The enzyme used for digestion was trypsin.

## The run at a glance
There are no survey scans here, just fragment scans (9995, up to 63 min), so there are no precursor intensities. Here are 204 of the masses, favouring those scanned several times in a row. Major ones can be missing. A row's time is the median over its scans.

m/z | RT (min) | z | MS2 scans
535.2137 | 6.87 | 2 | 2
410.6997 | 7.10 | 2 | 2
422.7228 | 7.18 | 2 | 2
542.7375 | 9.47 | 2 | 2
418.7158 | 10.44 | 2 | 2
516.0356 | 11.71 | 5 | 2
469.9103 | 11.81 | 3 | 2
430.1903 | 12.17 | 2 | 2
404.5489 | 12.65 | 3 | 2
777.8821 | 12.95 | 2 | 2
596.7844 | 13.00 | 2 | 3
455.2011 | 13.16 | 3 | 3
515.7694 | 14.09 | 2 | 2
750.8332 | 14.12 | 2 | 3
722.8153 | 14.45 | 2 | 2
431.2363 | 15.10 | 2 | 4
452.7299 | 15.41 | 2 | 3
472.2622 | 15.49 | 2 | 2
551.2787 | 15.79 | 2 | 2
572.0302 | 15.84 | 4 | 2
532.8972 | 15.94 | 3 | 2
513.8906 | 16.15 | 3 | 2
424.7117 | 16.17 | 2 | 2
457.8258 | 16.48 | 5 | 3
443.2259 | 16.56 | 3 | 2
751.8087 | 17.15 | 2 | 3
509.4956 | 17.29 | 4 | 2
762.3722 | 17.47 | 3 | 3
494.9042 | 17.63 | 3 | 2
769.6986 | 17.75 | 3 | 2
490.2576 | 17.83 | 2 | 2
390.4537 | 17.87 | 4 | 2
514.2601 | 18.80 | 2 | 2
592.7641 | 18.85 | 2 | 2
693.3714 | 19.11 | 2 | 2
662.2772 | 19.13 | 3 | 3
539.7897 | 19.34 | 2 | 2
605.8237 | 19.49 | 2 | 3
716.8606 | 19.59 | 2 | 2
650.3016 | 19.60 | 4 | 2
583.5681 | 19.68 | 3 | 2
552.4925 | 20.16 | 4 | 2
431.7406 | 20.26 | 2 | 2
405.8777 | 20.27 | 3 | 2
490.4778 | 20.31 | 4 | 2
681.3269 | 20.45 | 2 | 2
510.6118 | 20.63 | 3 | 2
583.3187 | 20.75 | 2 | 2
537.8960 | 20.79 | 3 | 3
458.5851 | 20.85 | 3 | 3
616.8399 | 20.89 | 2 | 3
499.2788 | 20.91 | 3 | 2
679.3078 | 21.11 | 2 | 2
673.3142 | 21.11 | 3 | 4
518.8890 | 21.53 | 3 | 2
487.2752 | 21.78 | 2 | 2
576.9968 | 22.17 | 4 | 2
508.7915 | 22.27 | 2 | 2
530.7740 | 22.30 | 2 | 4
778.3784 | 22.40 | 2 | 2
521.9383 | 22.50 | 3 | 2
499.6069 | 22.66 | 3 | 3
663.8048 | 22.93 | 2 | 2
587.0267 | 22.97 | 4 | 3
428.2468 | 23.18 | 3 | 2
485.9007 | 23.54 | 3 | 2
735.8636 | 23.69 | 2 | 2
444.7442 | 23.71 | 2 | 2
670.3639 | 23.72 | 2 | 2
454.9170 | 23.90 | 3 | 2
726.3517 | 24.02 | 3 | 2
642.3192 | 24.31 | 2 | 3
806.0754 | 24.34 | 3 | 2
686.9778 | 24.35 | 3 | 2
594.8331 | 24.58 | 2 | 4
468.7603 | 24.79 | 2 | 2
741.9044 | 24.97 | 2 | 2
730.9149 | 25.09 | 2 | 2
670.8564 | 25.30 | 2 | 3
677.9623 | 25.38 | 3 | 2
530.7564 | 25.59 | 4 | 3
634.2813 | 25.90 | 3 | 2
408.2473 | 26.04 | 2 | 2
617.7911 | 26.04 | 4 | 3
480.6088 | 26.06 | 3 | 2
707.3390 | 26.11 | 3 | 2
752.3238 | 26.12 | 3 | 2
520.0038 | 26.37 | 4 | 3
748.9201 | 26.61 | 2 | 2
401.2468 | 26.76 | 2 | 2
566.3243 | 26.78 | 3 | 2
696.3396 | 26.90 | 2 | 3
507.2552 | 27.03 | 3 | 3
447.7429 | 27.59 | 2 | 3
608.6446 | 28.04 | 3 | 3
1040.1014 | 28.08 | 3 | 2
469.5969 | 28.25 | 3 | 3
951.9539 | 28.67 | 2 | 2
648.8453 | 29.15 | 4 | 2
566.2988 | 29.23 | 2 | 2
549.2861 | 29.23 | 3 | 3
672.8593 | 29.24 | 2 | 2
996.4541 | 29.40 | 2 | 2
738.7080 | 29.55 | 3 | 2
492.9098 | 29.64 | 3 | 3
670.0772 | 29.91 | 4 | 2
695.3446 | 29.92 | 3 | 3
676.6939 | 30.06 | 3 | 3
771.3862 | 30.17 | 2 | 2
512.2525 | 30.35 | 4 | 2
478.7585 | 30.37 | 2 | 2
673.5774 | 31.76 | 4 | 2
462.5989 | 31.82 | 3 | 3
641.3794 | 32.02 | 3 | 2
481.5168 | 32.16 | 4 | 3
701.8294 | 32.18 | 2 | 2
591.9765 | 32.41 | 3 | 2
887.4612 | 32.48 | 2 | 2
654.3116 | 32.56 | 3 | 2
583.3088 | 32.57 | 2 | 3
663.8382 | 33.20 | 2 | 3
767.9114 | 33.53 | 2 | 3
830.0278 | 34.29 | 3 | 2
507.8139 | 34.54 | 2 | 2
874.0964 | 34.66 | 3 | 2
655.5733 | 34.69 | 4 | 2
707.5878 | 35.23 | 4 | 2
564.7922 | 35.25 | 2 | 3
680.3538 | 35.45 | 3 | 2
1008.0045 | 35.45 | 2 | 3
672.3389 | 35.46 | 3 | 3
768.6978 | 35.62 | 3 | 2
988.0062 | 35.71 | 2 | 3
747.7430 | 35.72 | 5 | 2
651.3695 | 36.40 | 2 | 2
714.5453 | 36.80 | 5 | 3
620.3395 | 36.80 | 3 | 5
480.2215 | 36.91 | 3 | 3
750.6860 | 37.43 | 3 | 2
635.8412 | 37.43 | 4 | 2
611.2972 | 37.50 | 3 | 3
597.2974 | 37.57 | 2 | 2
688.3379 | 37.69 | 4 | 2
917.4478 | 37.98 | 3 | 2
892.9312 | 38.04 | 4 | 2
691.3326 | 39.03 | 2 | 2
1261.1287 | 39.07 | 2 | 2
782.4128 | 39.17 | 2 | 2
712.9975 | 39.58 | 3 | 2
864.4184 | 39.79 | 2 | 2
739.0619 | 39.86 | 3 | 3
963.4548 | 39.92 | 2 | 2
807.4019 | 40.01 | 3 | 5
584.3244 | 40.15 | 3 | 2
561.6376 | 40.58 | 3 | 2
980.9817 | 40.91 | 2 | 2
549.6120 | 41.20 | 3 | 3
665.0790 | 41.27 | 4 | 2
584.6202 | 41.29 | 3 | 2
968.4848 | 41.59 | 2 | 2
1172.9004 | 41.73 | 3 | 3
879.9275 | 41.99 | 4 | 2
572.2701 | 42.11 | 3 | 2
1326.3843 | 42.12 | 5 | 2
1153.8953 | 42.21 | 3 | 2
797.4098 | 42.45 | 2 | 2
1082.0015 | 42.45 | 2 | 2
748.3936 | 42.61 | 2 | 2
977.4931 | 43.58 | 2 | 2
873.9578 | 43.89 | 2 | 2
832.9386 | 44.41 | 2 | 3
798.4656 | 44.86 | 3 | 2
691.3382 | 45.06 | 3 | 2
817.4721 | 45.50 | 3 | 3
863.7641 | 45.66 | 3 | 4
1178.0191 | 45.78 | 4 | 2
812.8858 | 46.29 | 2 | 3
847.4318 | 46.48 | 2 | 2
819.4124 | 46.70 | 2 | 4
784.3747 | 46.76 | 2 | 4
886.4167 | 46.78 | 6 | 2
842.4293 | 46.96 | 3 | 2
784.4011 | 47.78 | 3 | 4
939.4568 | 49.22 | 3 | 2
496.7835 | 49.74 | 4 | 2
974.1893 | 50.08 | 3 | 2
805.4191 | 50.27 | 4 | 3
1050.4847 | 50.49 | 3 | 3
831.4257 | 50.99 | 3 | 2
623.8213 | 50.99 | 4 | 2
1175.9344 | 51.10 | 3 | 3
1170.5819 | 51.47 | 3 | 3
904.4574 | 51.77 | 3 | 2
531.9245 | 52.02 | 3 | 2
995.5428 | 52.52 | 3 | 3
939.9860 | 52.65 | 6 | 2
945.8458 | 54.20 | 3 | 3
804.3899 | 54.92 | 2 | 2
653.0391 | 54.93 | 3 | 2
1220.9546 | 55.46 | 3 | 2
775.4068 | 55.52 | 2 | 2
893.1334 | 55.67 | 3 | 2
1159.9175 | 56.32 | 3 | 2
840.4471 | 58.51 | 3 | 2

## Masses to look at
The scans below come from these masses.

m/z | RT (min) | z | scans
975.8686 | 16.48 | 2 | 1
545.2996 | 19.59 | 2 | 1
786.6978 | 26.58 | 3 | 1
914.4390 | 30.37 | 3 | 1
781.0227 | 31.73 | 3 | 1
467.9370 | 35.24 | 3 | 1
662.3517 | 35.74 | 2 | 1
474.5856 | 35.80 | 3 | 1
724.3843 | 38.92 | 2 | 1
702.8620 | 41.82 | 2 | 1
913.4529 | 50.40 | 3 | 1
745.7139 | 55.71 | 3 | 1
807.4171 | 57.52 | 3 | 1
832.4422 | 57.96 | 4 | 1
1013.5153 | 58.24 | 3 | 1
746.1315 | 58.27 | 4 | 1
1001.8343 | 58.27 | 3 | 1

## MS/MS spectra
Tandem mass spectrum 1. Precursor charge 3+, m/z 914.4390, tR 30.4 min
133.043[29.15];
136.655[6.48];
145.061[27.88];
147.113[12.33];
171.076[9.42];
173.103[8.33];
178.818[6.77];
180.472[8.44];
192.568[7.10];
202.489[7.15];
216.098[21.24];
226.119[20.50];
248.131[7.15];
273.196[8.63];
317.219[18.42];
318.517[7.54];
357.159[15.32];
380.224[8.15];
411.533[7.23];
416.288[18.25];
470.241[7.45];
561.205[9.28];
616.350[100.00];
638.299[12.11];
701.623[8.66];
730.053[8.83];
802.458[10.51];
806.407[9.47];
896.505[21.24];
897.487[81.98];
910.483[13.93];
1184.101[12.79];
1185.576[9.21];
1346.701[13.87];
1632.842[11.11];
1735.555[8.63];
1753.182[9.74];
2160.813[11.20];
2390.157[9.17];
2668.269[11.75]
Ions assigned: 147.113 = y1 +K; 317.219 = y3 +AV; 416.288 = y4 +V; 1632.842 = y16; 145.061 = b2 +SG; 216.098 = b3 +A; 133.043 = imm(C(cam))
Ranked matches:
1. SGAC(cam)TGGGQFSVSLSN(deam)GKQDSEGIVAVK (confidence 85%)
2. SGAC(cam)TGGGQFSVSLSNGKQ(deam)DSEGIVAVK (confidence 5%)

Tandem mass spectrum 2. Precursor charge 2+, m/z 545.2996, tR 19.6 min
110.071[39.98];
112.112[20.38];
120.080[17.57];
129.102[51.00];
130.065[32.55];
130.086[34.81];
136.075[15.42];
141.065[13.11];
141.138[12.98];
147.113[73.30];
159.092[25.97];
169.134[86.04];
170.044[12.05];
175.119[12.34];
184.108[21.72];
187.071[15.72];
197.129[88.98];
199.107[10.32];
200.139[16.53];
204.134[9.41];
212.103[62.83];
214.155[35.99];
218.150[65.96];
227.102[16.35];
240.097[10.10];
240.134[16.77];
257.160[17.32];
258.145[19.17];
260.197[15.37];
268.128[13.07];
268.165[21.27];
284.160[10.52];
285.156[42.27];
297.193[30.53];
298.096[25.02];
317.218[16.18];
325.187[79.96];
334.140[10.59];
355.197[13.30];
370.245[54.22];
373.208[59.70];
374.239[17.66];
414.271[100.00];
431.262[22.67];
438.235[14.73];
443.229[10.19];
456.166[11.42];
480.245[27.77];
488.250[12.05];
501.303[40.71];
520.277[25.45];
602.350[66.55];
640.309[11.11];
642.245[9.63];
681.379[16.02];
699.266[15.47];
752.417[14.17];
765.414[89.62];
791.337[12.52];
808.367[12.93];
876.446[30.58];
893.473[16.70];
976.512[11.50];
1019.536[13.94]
Ions assigned: 147.113 = y1 +K; 218.150 = y2 +A; 317.218 = y3 +V; 414.271 = y4 +P; 501.303 = y5 +S; 602.350 = y6 +T; 765.414 = y7 +Y; 893.473 = y8 +Q; 197.129 = b2 +(+26)-LG; 325.187 = b3 +Q; 488.250 = b4 +Y; 129.102 = y1-H2O; 130.086 = y1-NH3; 200.139 = y2-H2O; 876.446 = y8-NH3; 438.235 = y8-H2O^2; 112.112 = a1; 169.134 = a2; 297.193 = a3; 268.165 = int. PVA; 284.160 = int. SPV; 355.197 = int. SPVA; 136.075 = imm(Y)
Ranked matches:
1. (+26)-LGQYTSPVAK (confidence 85%)
2. anything else (confidence 15%)

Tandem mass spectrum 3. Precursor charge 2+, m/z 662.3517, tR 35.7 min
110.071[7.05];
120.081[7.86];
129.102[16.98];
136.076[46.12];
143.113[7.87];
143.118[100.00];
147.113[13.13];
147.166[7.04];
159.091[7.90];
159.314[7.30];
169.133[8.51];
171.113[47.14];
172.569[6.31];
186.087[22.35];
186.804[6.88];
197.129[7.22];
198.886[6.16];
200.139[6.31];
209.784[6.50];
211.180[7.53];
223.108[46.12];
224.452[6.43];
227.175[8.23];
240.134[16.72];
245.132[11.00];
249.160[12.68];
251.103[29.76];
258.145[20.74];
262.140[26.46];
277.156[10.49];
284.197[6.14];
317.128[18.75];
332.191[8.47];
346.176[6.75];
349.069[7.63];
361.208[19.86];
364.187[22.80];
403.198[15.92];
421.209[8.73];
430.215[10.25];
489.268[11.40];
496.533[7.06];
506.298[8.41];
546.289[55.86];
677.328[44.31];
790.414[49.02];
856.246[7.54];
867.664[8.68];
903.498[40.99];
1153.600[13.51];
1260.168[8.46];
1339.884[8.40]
Ions assigned: 147.113 = y1 +K; 262.140 = y2 +D; 361.208 = y3 +V; 489.268 = y4 +Q; 546.289 = y5 +G; 677.328 = y6 +M; 790.414 = y7 +L; 903.498 = y8 +L; 1153.600 = y10 +SY; 171.113 = b2 +GI; 258.145 = b3 +S; 421.209 = b4 +Y; 129.102 = y1-H2O; 240.134 = b3-H2O; 403.198 = b4-H2O; 143.118 = a2; 186.087 = int. GQ; 223.108 = int. SY-CO; 227.175 = int. LL; 245.132 = int. LM; 249.160 = int. YL-CO; 251.103 = int. SY; 277.156 = int. YL; 317.128 = int. MGQ; 346.176 = int. ISY-H2O; 364.187 = int. ISY; 430.215 = int. LMGQ; 136.076 = imm(Y)
Ranked matches:
1. GISYLLMGQVDK (confidence 99%)

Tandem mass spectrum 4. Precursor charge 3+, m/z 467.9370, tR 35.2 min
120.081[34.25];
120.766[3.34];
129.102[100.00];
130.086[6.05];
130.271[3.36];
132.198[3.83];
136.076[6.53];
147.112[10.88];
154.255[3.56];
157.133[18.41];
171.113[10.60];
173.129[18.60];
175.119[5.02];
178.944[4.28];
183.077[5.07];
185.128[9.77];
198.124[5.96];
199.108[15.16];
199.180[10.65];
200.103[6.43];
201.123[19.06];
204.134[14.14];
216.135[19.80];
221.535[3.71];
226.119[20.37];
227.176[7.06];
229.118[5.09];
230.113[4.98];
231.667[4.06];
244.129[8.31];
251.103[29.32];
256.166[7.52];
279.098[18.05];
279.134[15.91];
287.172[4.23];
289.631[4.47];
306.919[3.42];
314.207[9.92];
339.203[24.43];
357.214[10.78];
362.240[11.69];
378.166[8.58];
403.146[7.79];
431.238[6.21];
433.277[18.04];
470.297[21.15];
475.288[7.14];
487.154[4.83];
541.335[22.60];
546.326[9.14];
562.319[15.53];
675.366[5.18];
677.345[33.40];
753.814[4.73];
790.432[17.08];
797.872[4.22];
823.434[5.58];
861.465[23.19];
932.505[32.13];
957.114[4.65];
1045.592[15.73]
Ions assigned: 147.112 = y1 +K; 362.240 = y3 +SK; 433.277 = y4 +A; 562.319 = y5 +E; 677.345 = y6 +D; 790.432 = y7 +I; 861.465 = y8 +A; 431.238 = y8^2; 932.505 = y9 +A; 1045.592 = y10 +L; 244.129 = b2 +(cam)-VS; 357.214 = b3 +I; 470.297 = b4 +L; 541.335 = b5 +A; 130.086 = y1-NH3; 226.119 = b2-H2O; 339.203 = b3-H2O; 129.102 = a1; 216.135 = a2; 157.133 = int. LA-CO; 173.129 = int. SI-CO; 185.128 = int. LA; 199.180 = int. IL-CO; 201.123 = int. SI; 227.176 = int. IL; 229.118 = int. ID; 256.166 = int. LAA; 287.172 = int. ASK; 314.207 = int. SIL; 403.146 = int. DEAS
Ranked matches:
1. (cam)-VSILAAIDEASKK (confidence 75%)
2. anything else (confidence 25%)

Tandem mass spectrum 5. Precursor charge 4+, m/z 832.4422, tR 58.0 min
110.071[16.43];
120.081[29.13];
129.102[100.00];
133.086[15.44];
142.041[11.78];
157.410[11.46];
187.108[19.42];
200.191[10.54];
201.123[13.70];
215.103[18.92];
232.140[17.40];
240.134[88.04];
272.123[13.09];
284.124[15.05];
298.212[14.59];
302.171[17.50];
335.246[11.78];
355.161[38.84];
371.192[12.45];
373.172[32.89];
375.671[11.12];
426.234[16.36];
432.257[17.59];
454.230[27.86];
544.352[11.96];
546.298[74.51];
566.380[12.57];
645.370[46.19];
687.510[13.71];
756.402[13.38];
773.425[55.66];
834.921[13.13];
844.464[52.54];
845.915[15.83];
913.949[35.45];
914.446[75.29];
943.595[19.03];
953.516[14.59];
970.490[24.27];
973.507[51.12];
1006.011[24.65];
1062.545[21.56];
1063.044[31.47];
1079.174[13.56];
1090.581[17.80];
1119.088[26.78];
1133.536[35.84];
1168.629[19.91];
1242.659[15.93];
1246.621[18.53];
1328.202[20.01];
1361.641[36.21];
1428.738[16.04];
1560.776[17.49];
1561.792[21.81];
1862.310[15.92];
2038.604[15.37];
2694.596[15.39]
Ions assigned: 232.140 = y2 +GR; 432.257 = y4 +SL; 546.298 = y5 +N; 645.370 = y6 +V; 773.425 = y7 +Q; 844.464 = y8 +A; 973.507 = y9 +E; 1133.536 = y10 +C(cam); 1246.621 = y11 +I; 1361.641 = y12 +D; 1560.776 = y14 +AK; 913.949 = y16^2 +HE; 970.490 = y17^2 +L; 1006.011 = y18^2 +A; 1062.545 = y19^2 +I; 1119.088 = y20^2 +L; 1168.629 = y21^2 +V; 1328.202 = y24^2 +TAF; 373.172 = b3 +EKD; 1090.581 = b10; 756.402 = y7-NH3; 240.134 = b2-H2O; 355.161 = b3-H2O; 454.230 = b4-H2O; 187.108 = int. VS; 201.123 = int. SL; 215.103 = int. DV; 298.212 = int. LIA; 302.171 = int. SLT; 110.071 = imm(H); 120.081 = imm(F); 914.446 = y16^2 isotope; 1063.044 = y19^2 isotope; 1561.792 = y14 isotope
Ranked matches:
1. EKDVSLTAFVLIALHEAKDIC(cam)EAQVNSLGR (confidence 99%)

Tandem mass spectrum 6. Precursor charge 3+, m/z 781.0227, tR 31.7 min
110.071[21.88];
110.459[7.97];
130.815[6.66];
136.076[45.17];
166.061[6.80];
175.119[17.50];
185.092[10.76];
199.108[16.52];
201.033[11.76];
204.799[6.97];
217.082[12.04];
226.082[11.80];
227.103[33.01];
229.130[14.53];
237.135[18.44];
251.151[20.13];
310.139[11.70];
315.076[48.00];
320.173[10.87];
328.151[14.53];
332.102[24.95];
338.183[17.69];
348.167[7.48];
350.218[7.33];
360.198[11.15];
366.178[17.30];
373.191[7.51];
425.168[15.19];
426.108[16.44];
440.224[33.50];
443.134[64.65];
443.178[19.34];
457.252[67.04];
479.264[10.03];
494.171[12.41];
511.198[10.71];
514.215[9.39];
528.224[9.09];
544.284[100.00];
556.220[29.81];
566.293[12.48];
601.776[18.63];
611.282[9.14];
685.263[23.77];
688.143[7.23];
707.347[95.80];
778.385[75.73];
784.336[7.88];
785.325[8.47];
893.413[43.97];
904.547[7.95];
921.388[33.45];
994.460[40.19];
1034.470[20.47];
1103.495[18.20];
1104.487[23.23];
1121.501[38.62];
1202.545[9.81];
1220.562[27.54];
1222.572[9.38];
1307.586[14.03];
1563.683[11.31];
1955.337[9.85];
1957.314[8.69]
Ions assigned: 175.119 = y1 +R; 360.198 = y3 +GQ; 457.252 = y4 +P; 229.130 = y4^2; 544.284 = y5 +S; 707.347 = y6 +Y; 778.385 = y7 +A; 893.413 = y8 +D; 994.460 = y9 +T; 1220.562 = y11 +PE; 1307.586 = y12 +S; 201.033 = b2 +C(pyrocam)G; 315.076 = b3 +N; 443.134 = b4 +Q; 556.220 = b5 +L; 685.263 = b6 +E; 784.336 = b7 +V; 921.388 = b8 +H; 1034.470 = b9 +L; 1121.501 = b10 +S; 1563.683 = b14; 440.224 = y4-NH3; 1202.545 = y11-H2O; 601.776 = y11-H2O^2; 426.108 = b4-NH3; 1103.495 = b10-H2O; 1104.487 = b10-NH3; 528.224 = a5; 185.092 = int. SP; 199.108 = int. PE-CO; 217.082 = int. TD; 227.103 = int. PE; 237.135 = int. VH; 251.151 = int. HL; 310.139 = int. PET-H2O; 320.173 = int. HLS-H2O; 328.151 = int. PET; 338.183 = int. HLS; 348.167 = int. EVH-H2O; 350.218 = int. VHL; 366.178 = int. EVH; 443.178 = int. PETD; 479.264 = int. LEVH; 514.215 = int. PETDA; 110.071 = imm(H); 136.076 = imm(Y)
Ranked matches:
1. C(pyrocam)GNQLEVHLSPETDAYSPGQR (confidence 75%)
2. anything else (confidence 25%)

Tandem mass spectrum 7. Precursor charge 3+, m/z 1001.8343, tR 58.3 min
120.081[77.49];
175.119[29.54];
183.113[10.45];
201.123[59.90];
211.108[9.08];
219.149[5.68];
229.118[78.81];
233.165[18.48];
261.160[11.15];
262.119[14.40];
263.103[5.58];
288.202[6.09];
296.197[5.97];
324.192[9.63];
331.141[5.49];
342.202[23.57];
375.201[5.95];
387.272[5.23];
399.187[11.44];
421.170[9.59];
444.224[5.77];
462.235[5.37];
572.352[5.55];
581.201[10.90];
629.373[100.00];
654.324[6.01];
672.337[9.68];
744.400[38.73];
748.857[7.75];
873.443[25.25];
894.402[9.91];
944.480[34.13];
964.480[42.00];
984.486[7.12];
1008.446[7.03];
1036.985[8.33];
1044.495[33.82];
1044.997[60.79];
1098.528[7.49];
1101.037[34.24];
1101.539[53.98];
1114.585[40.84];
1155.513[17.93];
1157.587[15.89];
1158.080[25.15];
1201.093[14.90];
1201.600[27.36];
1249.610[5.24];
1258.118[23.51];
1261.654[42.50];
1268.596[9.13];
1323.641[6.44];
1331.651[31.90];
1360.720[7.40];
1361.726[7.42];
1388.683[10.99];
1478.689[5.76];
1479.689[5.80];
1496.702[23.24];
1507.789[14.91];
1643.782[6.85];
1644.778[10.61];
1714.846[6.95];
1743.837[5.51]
Ions assigned: 175.119 = y1 +R; 288.202 = y2 +L; 387.272 = y3 +V; 572.352 = y5 +GQ; 629.373 = y6 +G; 744.400 = y7 +D; 873.443 = y8 +E; 944.480 = y9 +A; 1114.585 = y11 +LG; 1261.654 = y12 +F; 1360.720 = y13 +V; 1507.789 = y14 +F; 964.480 = y18^2; 1044.495 = y19^2 +C(cam); 1101.037 = y20^2 +L; 1157.587 = y21^2 +L; 1201.093 = y22^2 +S; 1258.118 = y23^2 +N; 1331.651 = y24^2 +F; 229.118 = b2 +EV; 342.202 = b3 +I; 1496.702 = b13; 1643.782 = b14 +F; 1249.610 = y23-NH3^2; 211.108 = b2-H2O; 324.192 = b3-H2O; 672.337 = b6-H2O; 1478.689 = b13-H2O; 1479.689 = b13-NH3; 201.123 = a2; 233.165 = int. IF-CO; 261.160 = int. IF; 262.119 = int. FN; 375.201 = int. IFN; 421.170 = int. PSVD(na); 462.235 = int. IFNS; 120.081 = imm(F); 1044.997 = y19^2 isotope; 1101.539 = y20^2 isotope; 1158.080 = y21^2 isotope; 1201.600 = y22^2 isotope; 1361.726 = y13 isotope; 1644.778 = b14 isotope
Ranked matches:
1. EVIFNSLLC(cam)PSVDFVFLGAEDGGQVLR, carrying a sodium ion in place of a proton (+21.982 Da) at an undetermined site (confidence 90%)

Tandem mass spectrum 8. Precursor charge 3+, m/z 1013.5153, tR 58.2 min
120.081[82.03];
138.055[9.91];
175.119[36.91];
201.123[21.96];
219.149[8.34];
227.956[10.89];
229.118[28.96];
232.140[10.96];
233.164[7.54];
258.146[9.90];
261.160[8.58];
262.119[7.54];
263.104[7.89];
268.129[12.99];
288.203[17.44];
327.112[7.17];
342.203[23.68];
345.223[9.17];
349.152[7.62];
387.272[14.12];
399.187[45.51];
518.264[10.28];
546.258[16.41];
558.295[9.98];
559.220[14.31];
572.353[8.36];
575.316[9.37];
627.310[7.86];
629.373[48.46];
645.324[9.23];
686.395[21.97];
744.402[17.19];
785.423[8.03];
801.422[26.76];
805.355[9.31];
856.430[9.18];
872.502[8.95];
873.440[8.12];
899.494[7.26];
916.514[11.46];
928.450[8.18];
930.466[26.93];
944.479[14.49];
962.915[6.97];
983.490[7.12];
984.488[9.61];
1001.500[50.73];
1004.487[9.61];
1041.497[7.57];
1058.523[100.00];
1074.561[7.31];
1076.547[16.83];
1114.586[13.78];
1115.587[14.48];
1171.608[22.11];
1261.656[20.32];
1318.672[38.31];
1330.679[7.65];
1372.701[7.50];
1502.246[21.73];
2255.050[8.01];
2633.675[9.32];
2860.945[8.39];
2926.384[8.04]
Ions assigned: 175.119 = y1 +R; 288.203 = y2 +L; 387.272 = y3 +V; 572.353 = y5 +GQ; 629.373 = y6 +G; 801.422 = y7 +D(cam); 930.466 = y8 +E; 1001.500 = y9 +A; 1058.523 = y10 +G; 1171.608 = y11 +L; 1318.672 = y12 +F; 229.118 = b2 +EV; 342.203 = b3 +I; 916.514 = b8; 1076.547 = b9 +C(cam); 983.490 = y9-H2O; 1041.497 = y10-NH3; 785.423 = b7-H2O; 899.494 = b8-NH3; 201.123 = a2; 233.164 = int. IF-CO; 261.160 = int. IF; 262.119 = int. FN; 263.104 = int. DF; 349.152 = int. FNS; 399.187 = int. PSVD; 546.258 = int. PSVDF; 645.324 = int. PSVDFV; 120.081 = imm(F)
Ranked matches:
1. EVIFNSLLC(cam)PSVDFVFLGAED(cam)GGQVLR (confidence 35%)
2. EVIFNSLLC(cam)PSVDFVFLGAE(cam)DGGQVLR (confidence 25%)
3. anything else (confidence 40%)
The fragments leave the site open.

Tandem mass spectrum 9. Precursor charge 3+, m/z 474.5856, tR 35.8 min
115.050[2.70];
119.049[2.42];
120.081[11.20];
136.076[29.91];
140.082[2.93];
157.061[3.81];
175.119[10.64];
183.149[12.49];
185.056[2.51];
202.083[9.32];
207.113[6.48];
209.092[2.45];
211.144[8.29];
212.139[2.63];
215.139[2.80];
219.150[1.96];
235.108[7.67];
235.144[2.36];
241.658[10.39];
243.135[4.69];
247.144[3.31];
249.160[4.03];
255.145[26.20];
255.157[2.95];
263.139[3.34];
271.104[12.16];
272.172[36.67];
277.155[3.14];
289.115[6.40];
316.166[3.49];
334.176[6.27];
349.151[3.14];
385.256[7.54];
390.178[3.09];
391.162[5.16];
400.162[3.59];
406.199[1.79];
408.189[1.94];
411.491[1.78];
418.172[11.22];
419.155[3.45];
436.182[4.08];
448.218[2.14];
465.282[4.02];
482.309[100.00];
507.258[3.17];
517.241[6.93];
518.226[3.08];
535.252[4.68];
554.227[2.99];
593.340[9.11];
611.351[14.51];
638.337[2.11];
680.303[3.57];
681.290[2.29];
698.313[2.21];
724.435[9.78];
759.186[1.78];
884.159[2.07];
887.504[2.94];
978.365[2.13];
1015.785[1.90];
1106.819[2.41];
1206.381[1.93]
Ions assigned: 175.119 = y1 +R; 272.172 = y2 +P; 385.256 = y3 +L; 482.309 = y4 +P; 241.658 = y4^2; 611.351 = y5 +E; 724.435 = y6 +L; 887.504 = y7 +Y; 202.083 = b2 +SN; 289.115 = b3 +S; 436.182 = b4 +F; 535.252 = b5 +V; 698.313 = b6 +Y; 255.145 = y2-NH3; 465.282 = y4-NH3; 593.340 = y5-H2O; 185.056 = b2-NH3; 271.104 = b3-H2O; 418.172 = b4-H2O; 419.155 = b4-NH3; 517.241 = b5-H2O; 518.226 = b5-NH3; 680.303 = b6-H2O; 681.290 = b6-NH3; 408.189 = a4; 507.258 = a5; 183.149 = int. PL-CO; 207.113 = int. SF-CO; 211.144 = int. PL; 215.139 = int. LE-CO; 219.150 = int. FV-CO; 235.108 = int. SF; 235.144 = int. VY-CO; 243.135 = int. LE; 247.144 = int. FV; 249.160 = int. YL-CO; 263.139 = int. VY; 277.155 = int. YL; 316.166 = int. SFV-H2O; 334.176 = int. SFV; 349.151 = int. NSF; 406.199 = int. YLE; 448.218 = int. NSFV; 120.081 = imm(F); 136.076 = imm(Y)
Ranked matches:
1. SNSFVYLEPLPR (confidence 99%)

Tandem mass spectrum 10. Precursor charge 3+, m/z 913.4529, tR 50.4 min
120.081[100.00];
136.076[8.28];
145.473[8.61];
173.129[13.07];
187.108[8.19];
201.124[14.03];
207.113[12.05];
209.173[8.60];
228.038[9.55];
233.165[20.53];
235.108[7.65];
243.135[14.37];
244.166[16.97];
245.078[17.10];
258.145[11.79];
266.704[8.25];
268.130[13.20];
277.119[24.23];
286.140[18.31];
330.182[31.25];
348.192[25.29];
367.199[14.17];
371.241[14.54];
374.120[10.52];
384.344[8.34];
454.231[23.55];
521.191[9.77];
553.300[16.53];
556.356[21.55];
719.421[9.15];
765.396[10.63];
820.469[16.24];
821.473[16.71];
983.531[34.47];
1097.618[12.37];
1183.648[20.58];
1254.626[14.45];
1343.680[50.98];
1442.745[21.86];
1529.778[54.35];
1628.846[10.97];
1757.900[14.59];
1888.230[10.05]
Ions assigned: 371.241 = y3 +PVR; 556.356 = y5 +GK; 719.421 = y6 +Y; 820.469 = y7 +T; 983.531 = y8 +Y; 1183.648 = y10 +SL; 1343.680 = y11 +C(cam); 1442.745 = y12 +V; 1529.778 = y13 +S; 765.396 = y13^2; 1628.846 = y14 +V; 1757.900 = y15 +E; 201.124 = b2 +IS; 348.192 = b3 +F; 330.182 = b3-H2O; 173.129 = a2; 187.108 = int. VS; 207.113 = int. SF-CO; 235.108 = int. SF; 243.135 = int. LE; 245.078 = int. ED; 277.119 = int. EF; 374.120 = int. EDE; 521.191 = int. EDEF; 120.081 = imm(F); 136.076 = imm(Y); 821.473 = y7 isotope
Ranked matches:
1. ISFLEDEFEVSVC(cam)SLYTYGKPVR (confidence 99%)

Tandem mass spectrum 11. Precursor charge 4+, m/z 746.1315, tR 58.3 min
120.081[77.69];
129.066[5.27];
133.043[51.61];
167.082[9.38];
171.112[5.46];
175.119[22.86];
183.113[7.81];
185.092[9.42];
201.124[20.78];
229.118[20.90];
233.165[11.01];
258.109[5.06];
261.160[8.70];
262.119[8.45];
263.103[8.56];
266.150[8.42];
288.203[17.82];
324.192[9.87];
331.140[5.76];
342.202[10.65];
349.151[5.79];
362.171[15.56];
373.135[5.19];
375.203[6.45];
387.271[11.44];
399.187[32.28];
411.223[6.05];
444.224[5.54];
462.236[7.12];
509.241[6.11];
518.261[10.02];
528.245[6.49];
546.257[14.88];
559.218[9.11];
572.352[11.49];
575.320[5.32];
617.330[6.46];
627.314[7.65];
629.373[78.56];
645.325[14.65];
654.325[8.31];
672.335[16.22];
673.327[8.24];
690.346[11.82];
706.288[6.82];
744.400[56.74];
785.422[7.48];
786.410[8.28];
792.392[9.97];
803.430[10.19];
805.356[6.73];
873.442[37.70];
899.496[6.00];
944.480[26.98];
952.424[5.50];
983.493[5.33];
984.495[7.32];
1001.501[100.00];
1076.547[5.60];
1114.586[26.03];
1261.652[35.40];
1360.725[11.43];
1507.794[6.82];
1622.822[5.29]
Against scan 7, the neutral mass is about 21.98 Da lighter. Recurring here: that scan's y6, y7, y8, y9, y11, y12, y13 and y14.
Ions assigned: 175.119 = y1 +R; 288.203 = y2 +L; 387.271 = y3 +V; 572.352 = y5 +GQ; 629.373 = y6 +G; 744.400 = y7 +D; 873.442 = y8 +E; 944.480 = y9 +A; 1001.501 = y10 +G; 1114.586 = y11 +L; 1261.652 = y12 +F; 1360.725 = y13 +V; 1507.794 = y14 +F; 1622.822 = y15 +D; 229.118 = b2 +EV; 342.202 = b3 +I; 690.346 = b6 +FNS; 803.430 = b7 +L; 1076.547 = b9 +LC(cam); 983.493 = y10-H2O; 324.192 = b3-H2O; 672.335 = b6-H2O; 785.422 = b7-H2O; 786.410 = b7-NH3; 899.496 = b8-NH3; 201.124 = a2; 129.066 = int. GA; 167.082 = int. PS-H2O; 171.112 = int. LG; 185.092 = int. PS; 233.165 = int. IF-CO; 258.109 = int. GAE; 261.160 = int. IF; 262.119 = int. FN; 263.103 = int. DF; 331.140 = int. FNS-H2O; 349.151 = int. FNS; 362.171 = int. VDF; 373.135 = int. GAED; 375.203 = int. IFN; 399.187 = int. PSVD; 462.236 = int. IFNS; 509.241 = int. DFVF; 546.257 = int. PSVDF; 645.325 = int. PSVDFV; 120.081 = imm(F); 133.043 = imm(C(cam))
Ranked matches:
1. EVIFNSLLC(cam)PSVDFVFLGAEDGGQVLR (confidence 99%)

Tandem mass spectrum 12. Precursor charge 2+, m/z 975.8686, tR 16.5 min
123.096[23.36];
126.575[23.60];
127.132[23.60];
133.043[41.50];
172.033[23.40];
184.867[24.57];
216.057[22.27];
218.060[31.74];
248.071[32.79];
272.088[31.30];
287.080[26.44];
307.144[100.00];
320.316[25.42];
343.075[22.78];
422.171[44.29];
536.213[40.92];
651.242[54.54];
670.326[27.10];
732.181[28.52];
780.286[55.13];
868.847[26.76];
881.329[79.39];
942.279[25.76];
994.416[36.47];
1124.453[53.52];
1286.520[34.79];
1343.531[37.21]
Ions assigned: 307.144 = y2 +C(cam)K; 422.171 = y3 +D; 536.213 = y4 +N; 651.242 = y5 +D; 780.286 = y6 +E; 881.329 = y7 +T; 994.416 = y8 +L; 1286.520 = y10 +YE; 1343.531 = y11 +G; 272.088 = b3-H2O; 218.060 = int. C(cam)G; 248.071 = int. SC(cam); 133.043 = imm(C(cam))
Ranked matches:
1. DSSC(cam)GTGYELTEDNDC(cam)K (confidence 99%)

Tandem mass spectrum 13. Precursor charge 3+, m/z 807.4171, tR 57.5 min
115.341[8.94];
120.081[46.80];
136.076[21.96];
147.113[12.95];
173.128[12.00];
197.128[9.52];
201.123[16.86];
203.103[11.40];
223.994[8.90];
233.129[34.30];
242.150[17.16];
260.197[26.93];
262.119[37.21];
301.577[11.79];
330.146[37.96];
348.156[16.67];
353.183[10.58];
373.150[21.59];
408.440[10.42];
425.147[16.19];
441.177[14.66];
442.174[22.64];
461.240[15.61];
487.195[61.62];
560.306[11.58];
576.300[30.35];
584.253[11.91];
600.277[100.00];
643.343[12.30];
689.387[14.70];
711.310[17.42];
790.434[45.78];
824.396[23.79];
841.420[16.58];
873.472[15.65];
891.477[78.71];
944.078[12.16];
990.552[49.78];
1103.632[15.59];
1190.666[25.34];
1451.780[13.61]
Ions assigned: 147.113 = y1 +K; 260.197 = y2 +L; 576.300 = y5 +NSD; 689.387 = y6 +L; 790.434 = y7 +T; 891.477 = y8 +T; 990.552 = y9 +V; 1103.632 = y10 +L; 1190.666 = y11 +S; 373.150 = b3 +(pyro)-QNF; 487.195 = b4 +N; 600.277 = b5 +L; 841.420 = b7 +QL; 873.472 = y8-H2O; 711.310 = b6-NH3; 824.396 = b7-NH3; 173.128 = int. SL-CO; 201.123 = int. SL; 203.103 = int. TT; 242.150 = int. LQ; 262.119 = int. NF; 330.146 = int. PYS-H2O; 348.156 = int. PYS; 461.240 = int. PYSL; 560.306 = int. PYSLV; 120.081 = imm(F); 136.076 = imm(Y)
Ranked matches:
1. (pyro)-QNFNLQLEPYSLVTTLNSDLK (confidence 99%)

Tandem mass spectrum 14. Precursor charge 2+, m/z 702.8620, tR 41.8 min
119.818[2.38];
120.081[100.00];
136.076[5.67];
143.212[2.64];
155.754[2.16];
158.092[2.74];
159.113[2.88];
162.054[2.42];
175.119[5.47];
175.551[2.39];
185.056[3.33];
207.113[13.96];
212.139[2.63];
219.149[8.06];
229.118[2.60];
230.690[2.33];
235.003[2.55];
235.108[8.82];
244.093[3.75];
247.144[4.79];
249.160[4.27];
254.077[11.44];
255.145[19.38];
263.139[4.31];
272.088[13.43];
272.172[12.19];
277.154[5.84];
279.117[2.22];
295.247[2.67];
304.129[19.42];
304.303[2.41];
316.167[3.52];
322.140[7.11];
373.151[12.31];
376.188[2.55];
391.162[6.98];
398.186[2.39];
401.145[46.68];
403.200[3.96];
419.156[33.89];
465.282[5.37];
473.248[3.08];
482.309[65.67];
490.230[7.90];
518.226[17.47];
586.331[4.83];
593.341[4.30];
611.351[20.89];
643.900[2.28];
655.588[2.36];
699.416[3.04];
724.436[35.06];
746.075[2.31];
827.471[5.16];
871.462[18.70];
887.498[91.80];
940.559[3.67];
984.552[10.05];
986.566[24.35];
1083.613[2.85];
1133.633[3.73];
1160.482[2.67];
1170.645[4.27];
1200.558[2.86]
Against scan 9, the neutral mass is about 17.03 Da lighter. Recurring here: that scan's y1, y2, y4, y5, y6 and y7. Moved by the same mass: that scan's b2 to 185.056, b3 to 272.088, b4 to 419.156, b5 to 518.226.
Ions assigned: 175.119 = y1 +R; 272.172 = y2 +P; 482.309 = y4 +PL; 611.351 = y5 +E; 724.436 = y6 +L; 887.498 = y7 +Y; 986.566 = y8 +V; 1133.633 = y9 +F; 185.056 = b2 +SN(-nh3); 272.088 = b3 +S; 419.156 = b4 +F; 518.226 = b5 +V; 158.092 = y1-NH3; 255.145 = y2-NH3; 465.282 = y4-NH3; 593.341 = y5-H2O; 254.077 = b3-H2O; 401.145 = b4-H2O; 244.093 = a3; 391.162 = a4; 490.230 = a5; 207.113 = int. SF-CO; 219.149 = int. FV-CO; 235.108 = int. SF; 247.144 = int. FV; 249.160 = int. YL-CO; 263.139 = int. VY; 277.154 = int. YL; 120.081 = imm(F); 136.076 = imm(Y)
Ranked matches:
1. SN(-nh3)SFVYLEPLPR (confidence 70%)
2. anything else (confidence 30%)

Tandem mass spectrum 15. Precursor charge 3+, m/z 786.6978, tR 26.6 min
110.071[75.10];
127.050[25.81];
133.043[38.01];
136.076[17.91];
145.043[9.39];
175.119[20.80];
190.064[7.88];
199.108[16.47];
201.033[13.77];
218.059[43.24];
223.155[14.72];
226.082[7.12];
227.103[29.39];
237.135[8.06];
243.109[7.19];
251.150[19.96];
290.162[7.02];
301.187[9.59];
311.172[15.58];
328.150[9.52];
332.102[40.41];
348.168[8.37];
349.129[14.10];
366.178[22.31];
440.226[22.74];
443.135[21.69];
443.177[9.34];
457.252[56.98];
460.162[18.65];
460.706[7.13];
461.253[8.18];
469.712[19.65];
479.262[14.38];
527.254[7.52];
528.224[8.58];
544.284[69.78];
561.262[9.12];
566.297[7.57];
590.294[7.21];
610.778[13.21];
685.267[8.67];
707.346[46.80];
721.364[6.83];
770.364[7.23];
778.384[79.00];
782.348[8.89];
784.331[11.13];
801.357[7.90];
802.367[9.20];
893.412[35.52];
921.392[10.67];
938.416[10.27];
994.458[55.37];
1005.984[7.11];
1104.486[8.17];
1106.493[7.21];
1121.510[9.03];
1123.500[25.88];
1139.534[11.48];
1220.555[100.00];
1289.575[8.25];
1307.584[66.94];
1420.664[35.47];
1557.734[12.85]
Ions assigned: 175.119 = y1 +R; 457.252 = y4 +PGQ; 544.284 = y5 +S; 707.346 = y6 +Y; 778.384 = y7 +A; 893.412 = y8 +D; 994.458 = y9 +T; 1123.500 = y10 +E; 1220.555 = y11 +P; 610.778 = y11^2; 1307.584 = y12 +S; 1420.664 = y13 +L; 1557.734 = y14 +H; 218.059 = b2 +C(cam)G; 332.102 = b3 +N; 460.162 = b4 +Q; 801.357 = b7 +LEV; 938.416 = b8 +H; 469.712 = b8^2; 440.226 = y4-NH3; 527.254 = y5-NH3; 1289.575 = y12-H2O; 770.364 = y14-H2O^2; 443.135 = b4-NH3; 685.267 = b6-NH3; 784.331 = b7-NH3; 921.392 = b8-NH3; 460.706 = b8-H2O^2; 1121.510 = b10-NH3; 561.262 = b10-NH3^2; 782.348 = b14-NH3^2; 133.043 = a1; 190.064 = a2; 199.108 = int. PE-CO; 223.155 = int. HL-CO; 227.103 = int. PE; 237.135 = int. VH; 243.109 = int. NQ; 251.150 = int. HL; 328.150 = int. PET; 348.168 = int. EVH-H2O; 366.178 = int. EVH; 443.177 = int. PETD; 479.262 = int. LEVH; 110.071 = imm(H); 136.076 = imm(Y)
Ranked matches:
1. C(cam)GNQLEVHLSPETDAYSPGQR (confidence 99%)

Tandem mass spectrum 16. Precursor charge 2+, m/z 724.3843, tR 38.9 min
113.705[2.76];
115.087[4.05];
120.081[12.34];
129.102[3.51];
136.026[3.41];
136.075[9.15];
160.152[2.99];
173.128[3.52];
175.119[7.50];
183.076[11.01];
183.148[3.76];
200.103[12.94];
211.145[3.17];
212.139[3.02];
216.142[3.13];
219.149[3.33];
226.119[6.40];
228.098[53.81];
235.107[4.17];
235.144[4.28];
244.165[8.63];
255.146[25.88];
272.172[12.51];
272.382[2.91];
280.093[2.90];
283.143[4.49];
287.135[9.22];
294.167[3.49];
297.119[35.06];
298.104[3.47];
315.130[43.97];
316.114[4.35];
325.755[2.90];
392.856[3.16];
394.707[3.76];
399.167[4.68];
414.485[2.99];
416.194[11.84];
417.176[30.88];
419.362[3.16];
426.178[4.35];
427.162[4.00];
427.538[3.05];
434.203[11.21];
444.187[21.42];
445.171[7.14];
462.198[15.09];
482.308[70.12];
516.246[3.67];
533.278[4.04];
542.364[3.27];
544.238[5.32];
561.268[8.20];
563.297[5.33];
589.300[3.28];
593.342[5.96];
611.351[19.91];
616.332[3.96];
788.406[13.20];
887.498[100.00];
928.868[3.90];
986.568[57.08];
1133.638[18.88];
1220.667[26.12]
Against scan 9, the neutral mass is about 26.02 Da heavier. Shared peaks include scan 9's y1, y2, y4, y5 and y7. Moved by the same mass: that scan's b2 to 228.098, b3 to 315.130, b4 to 462.198, b5 to 561.268.
Ions assigned: 175.119 = y1 +R; 272.172 = y2 +P; 482.308 = y4 +PL; 611.351 = y5 +E; 887.498 = y7 +YL; 986.568 = y8 +V; 1133.638 = y9 +F; 1220.667 = y10 +S; 228.098 = b2 +(+26)-SN; 315.130 = b3 +S; 462.198 = b4 +F; 561.268 = b5 +V; 255.146 = y2-NH3; 593.342 = y5-H2O; 297.119 = b3-H2O; 298.104 = b3-NH3; 444.187 = b4-H2O; 445.171 = b4-NH3; 544.238 = b5-NH3; 200.103 = a2; 287.135 = a3; 434.203 = a4; 183.148 = int. PL-CO; 211.145 = int. PL; 235.107 = int. SF; 120.081 = imm(F); 136.075 = imm(Y)
Ranked matches:
1. (+26)-SNSFVYLEPLPR (confidence 85%)
2. anything else (confidence 15%)

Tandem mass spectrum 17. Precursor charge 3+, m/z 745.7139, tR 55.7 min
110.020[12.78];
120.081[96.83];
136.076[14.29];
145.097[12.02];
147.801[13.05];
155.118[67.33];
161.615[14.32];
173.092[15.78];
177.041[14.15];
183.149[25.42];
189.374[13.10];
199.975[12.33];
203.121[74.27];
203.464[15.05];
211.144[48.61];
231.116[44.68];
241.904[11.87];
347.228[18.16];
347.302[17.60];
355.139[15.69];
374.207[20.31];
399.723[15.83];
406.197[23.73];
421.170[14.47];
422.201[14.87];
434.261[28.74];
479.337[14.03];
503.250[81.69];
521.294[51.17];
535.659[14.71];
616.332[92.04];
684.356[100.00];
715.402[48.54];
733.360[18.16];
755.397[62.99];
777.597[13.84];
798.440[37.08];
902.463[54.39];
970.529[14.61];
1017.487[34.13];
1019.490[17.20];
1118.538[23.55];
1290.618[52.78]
Ions assigned: 347.228 = y3 +TVK; 434.261 = y4 +S; 521.294 = y5 +S; 684.356 = y6 +Y; 755.397 = y7 +A; 902.463 = y8 +F; 1017.487 = y9 +D; 1118.538 = y10 +T; 1290.618 = y12 +TA; 231.116 = b2 +VM; 733.360 = b6; 203.121 = a2; 145.097 = int. TA-CO; 173.092 = int. TA; 183.149 = int. PL-CO; 211.144 = int. PL; 374.207 = int. PLY; 406.197 = int. LYE; 503.250 = int. PLYE; 616.332 = int. PLYEL; 715.402 = int. PLYELV; 120.081 = imm(F); 136.076 = imm(Y)
Ranked matches:
1. VMPLYELVTATDFAYSSTVK (confidence 99%)

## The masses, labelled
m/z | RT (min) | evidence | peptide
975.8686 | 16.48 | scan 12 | DSSC(cam)GTGYELTEDNDC(cam)K
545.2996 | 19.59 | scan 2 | (+26)-LGQYTSPVAK
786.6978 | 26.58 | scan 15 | C(cam)GNQLEVHLSPETDAYSPGQR
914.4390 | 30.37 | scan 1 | SGAC(cam)TGGGQFSVSLSN(deam)GKQDSEGIVAVK
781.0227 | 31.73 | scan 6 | C(pyrocam)GNQLEVHLSPETDAYSPGQR (uncertain)
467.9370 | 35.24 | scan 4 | (cam)-VSILAAIDEASKK (uncertain)
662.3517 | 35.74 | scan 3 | GISYLLMGQVDK
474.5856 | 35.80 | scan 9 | SNSFVYLEPLPR
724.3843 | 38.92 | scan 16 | (+26)-SNSFVYLEPLPR
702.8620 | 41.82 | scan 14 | SN(-nh3)SFVYLEPLPR (uncertain)
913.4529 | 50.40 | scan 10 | ISFLEDEFEVSVC(cam)SLYTYGKPVR
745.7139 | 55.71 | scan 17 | VMPLYELVTATDFAYSSTVK
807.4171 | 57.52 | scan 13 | (pyro)-QNFNLQLEPYSLVTTLNSDLK
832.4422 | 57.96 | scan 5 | EKDVSLTAFVLIALHEAKDIC(cam)EAQVNSLGR
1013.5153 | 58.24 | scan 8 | EVIFNSLLC(cam)PSVDFVFLGAED(cam)GGQVLR (only a guess)
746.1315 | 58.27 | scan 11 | EVIFNSLLC(cam)PSVDFVFLGAEDGGQVLR
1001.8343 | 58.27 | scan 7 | EVIFNSLLC(cam)PSVDFVFLGAEDGGQVLR + a sodium ion in place of a proton (+21.982 Da) (site open)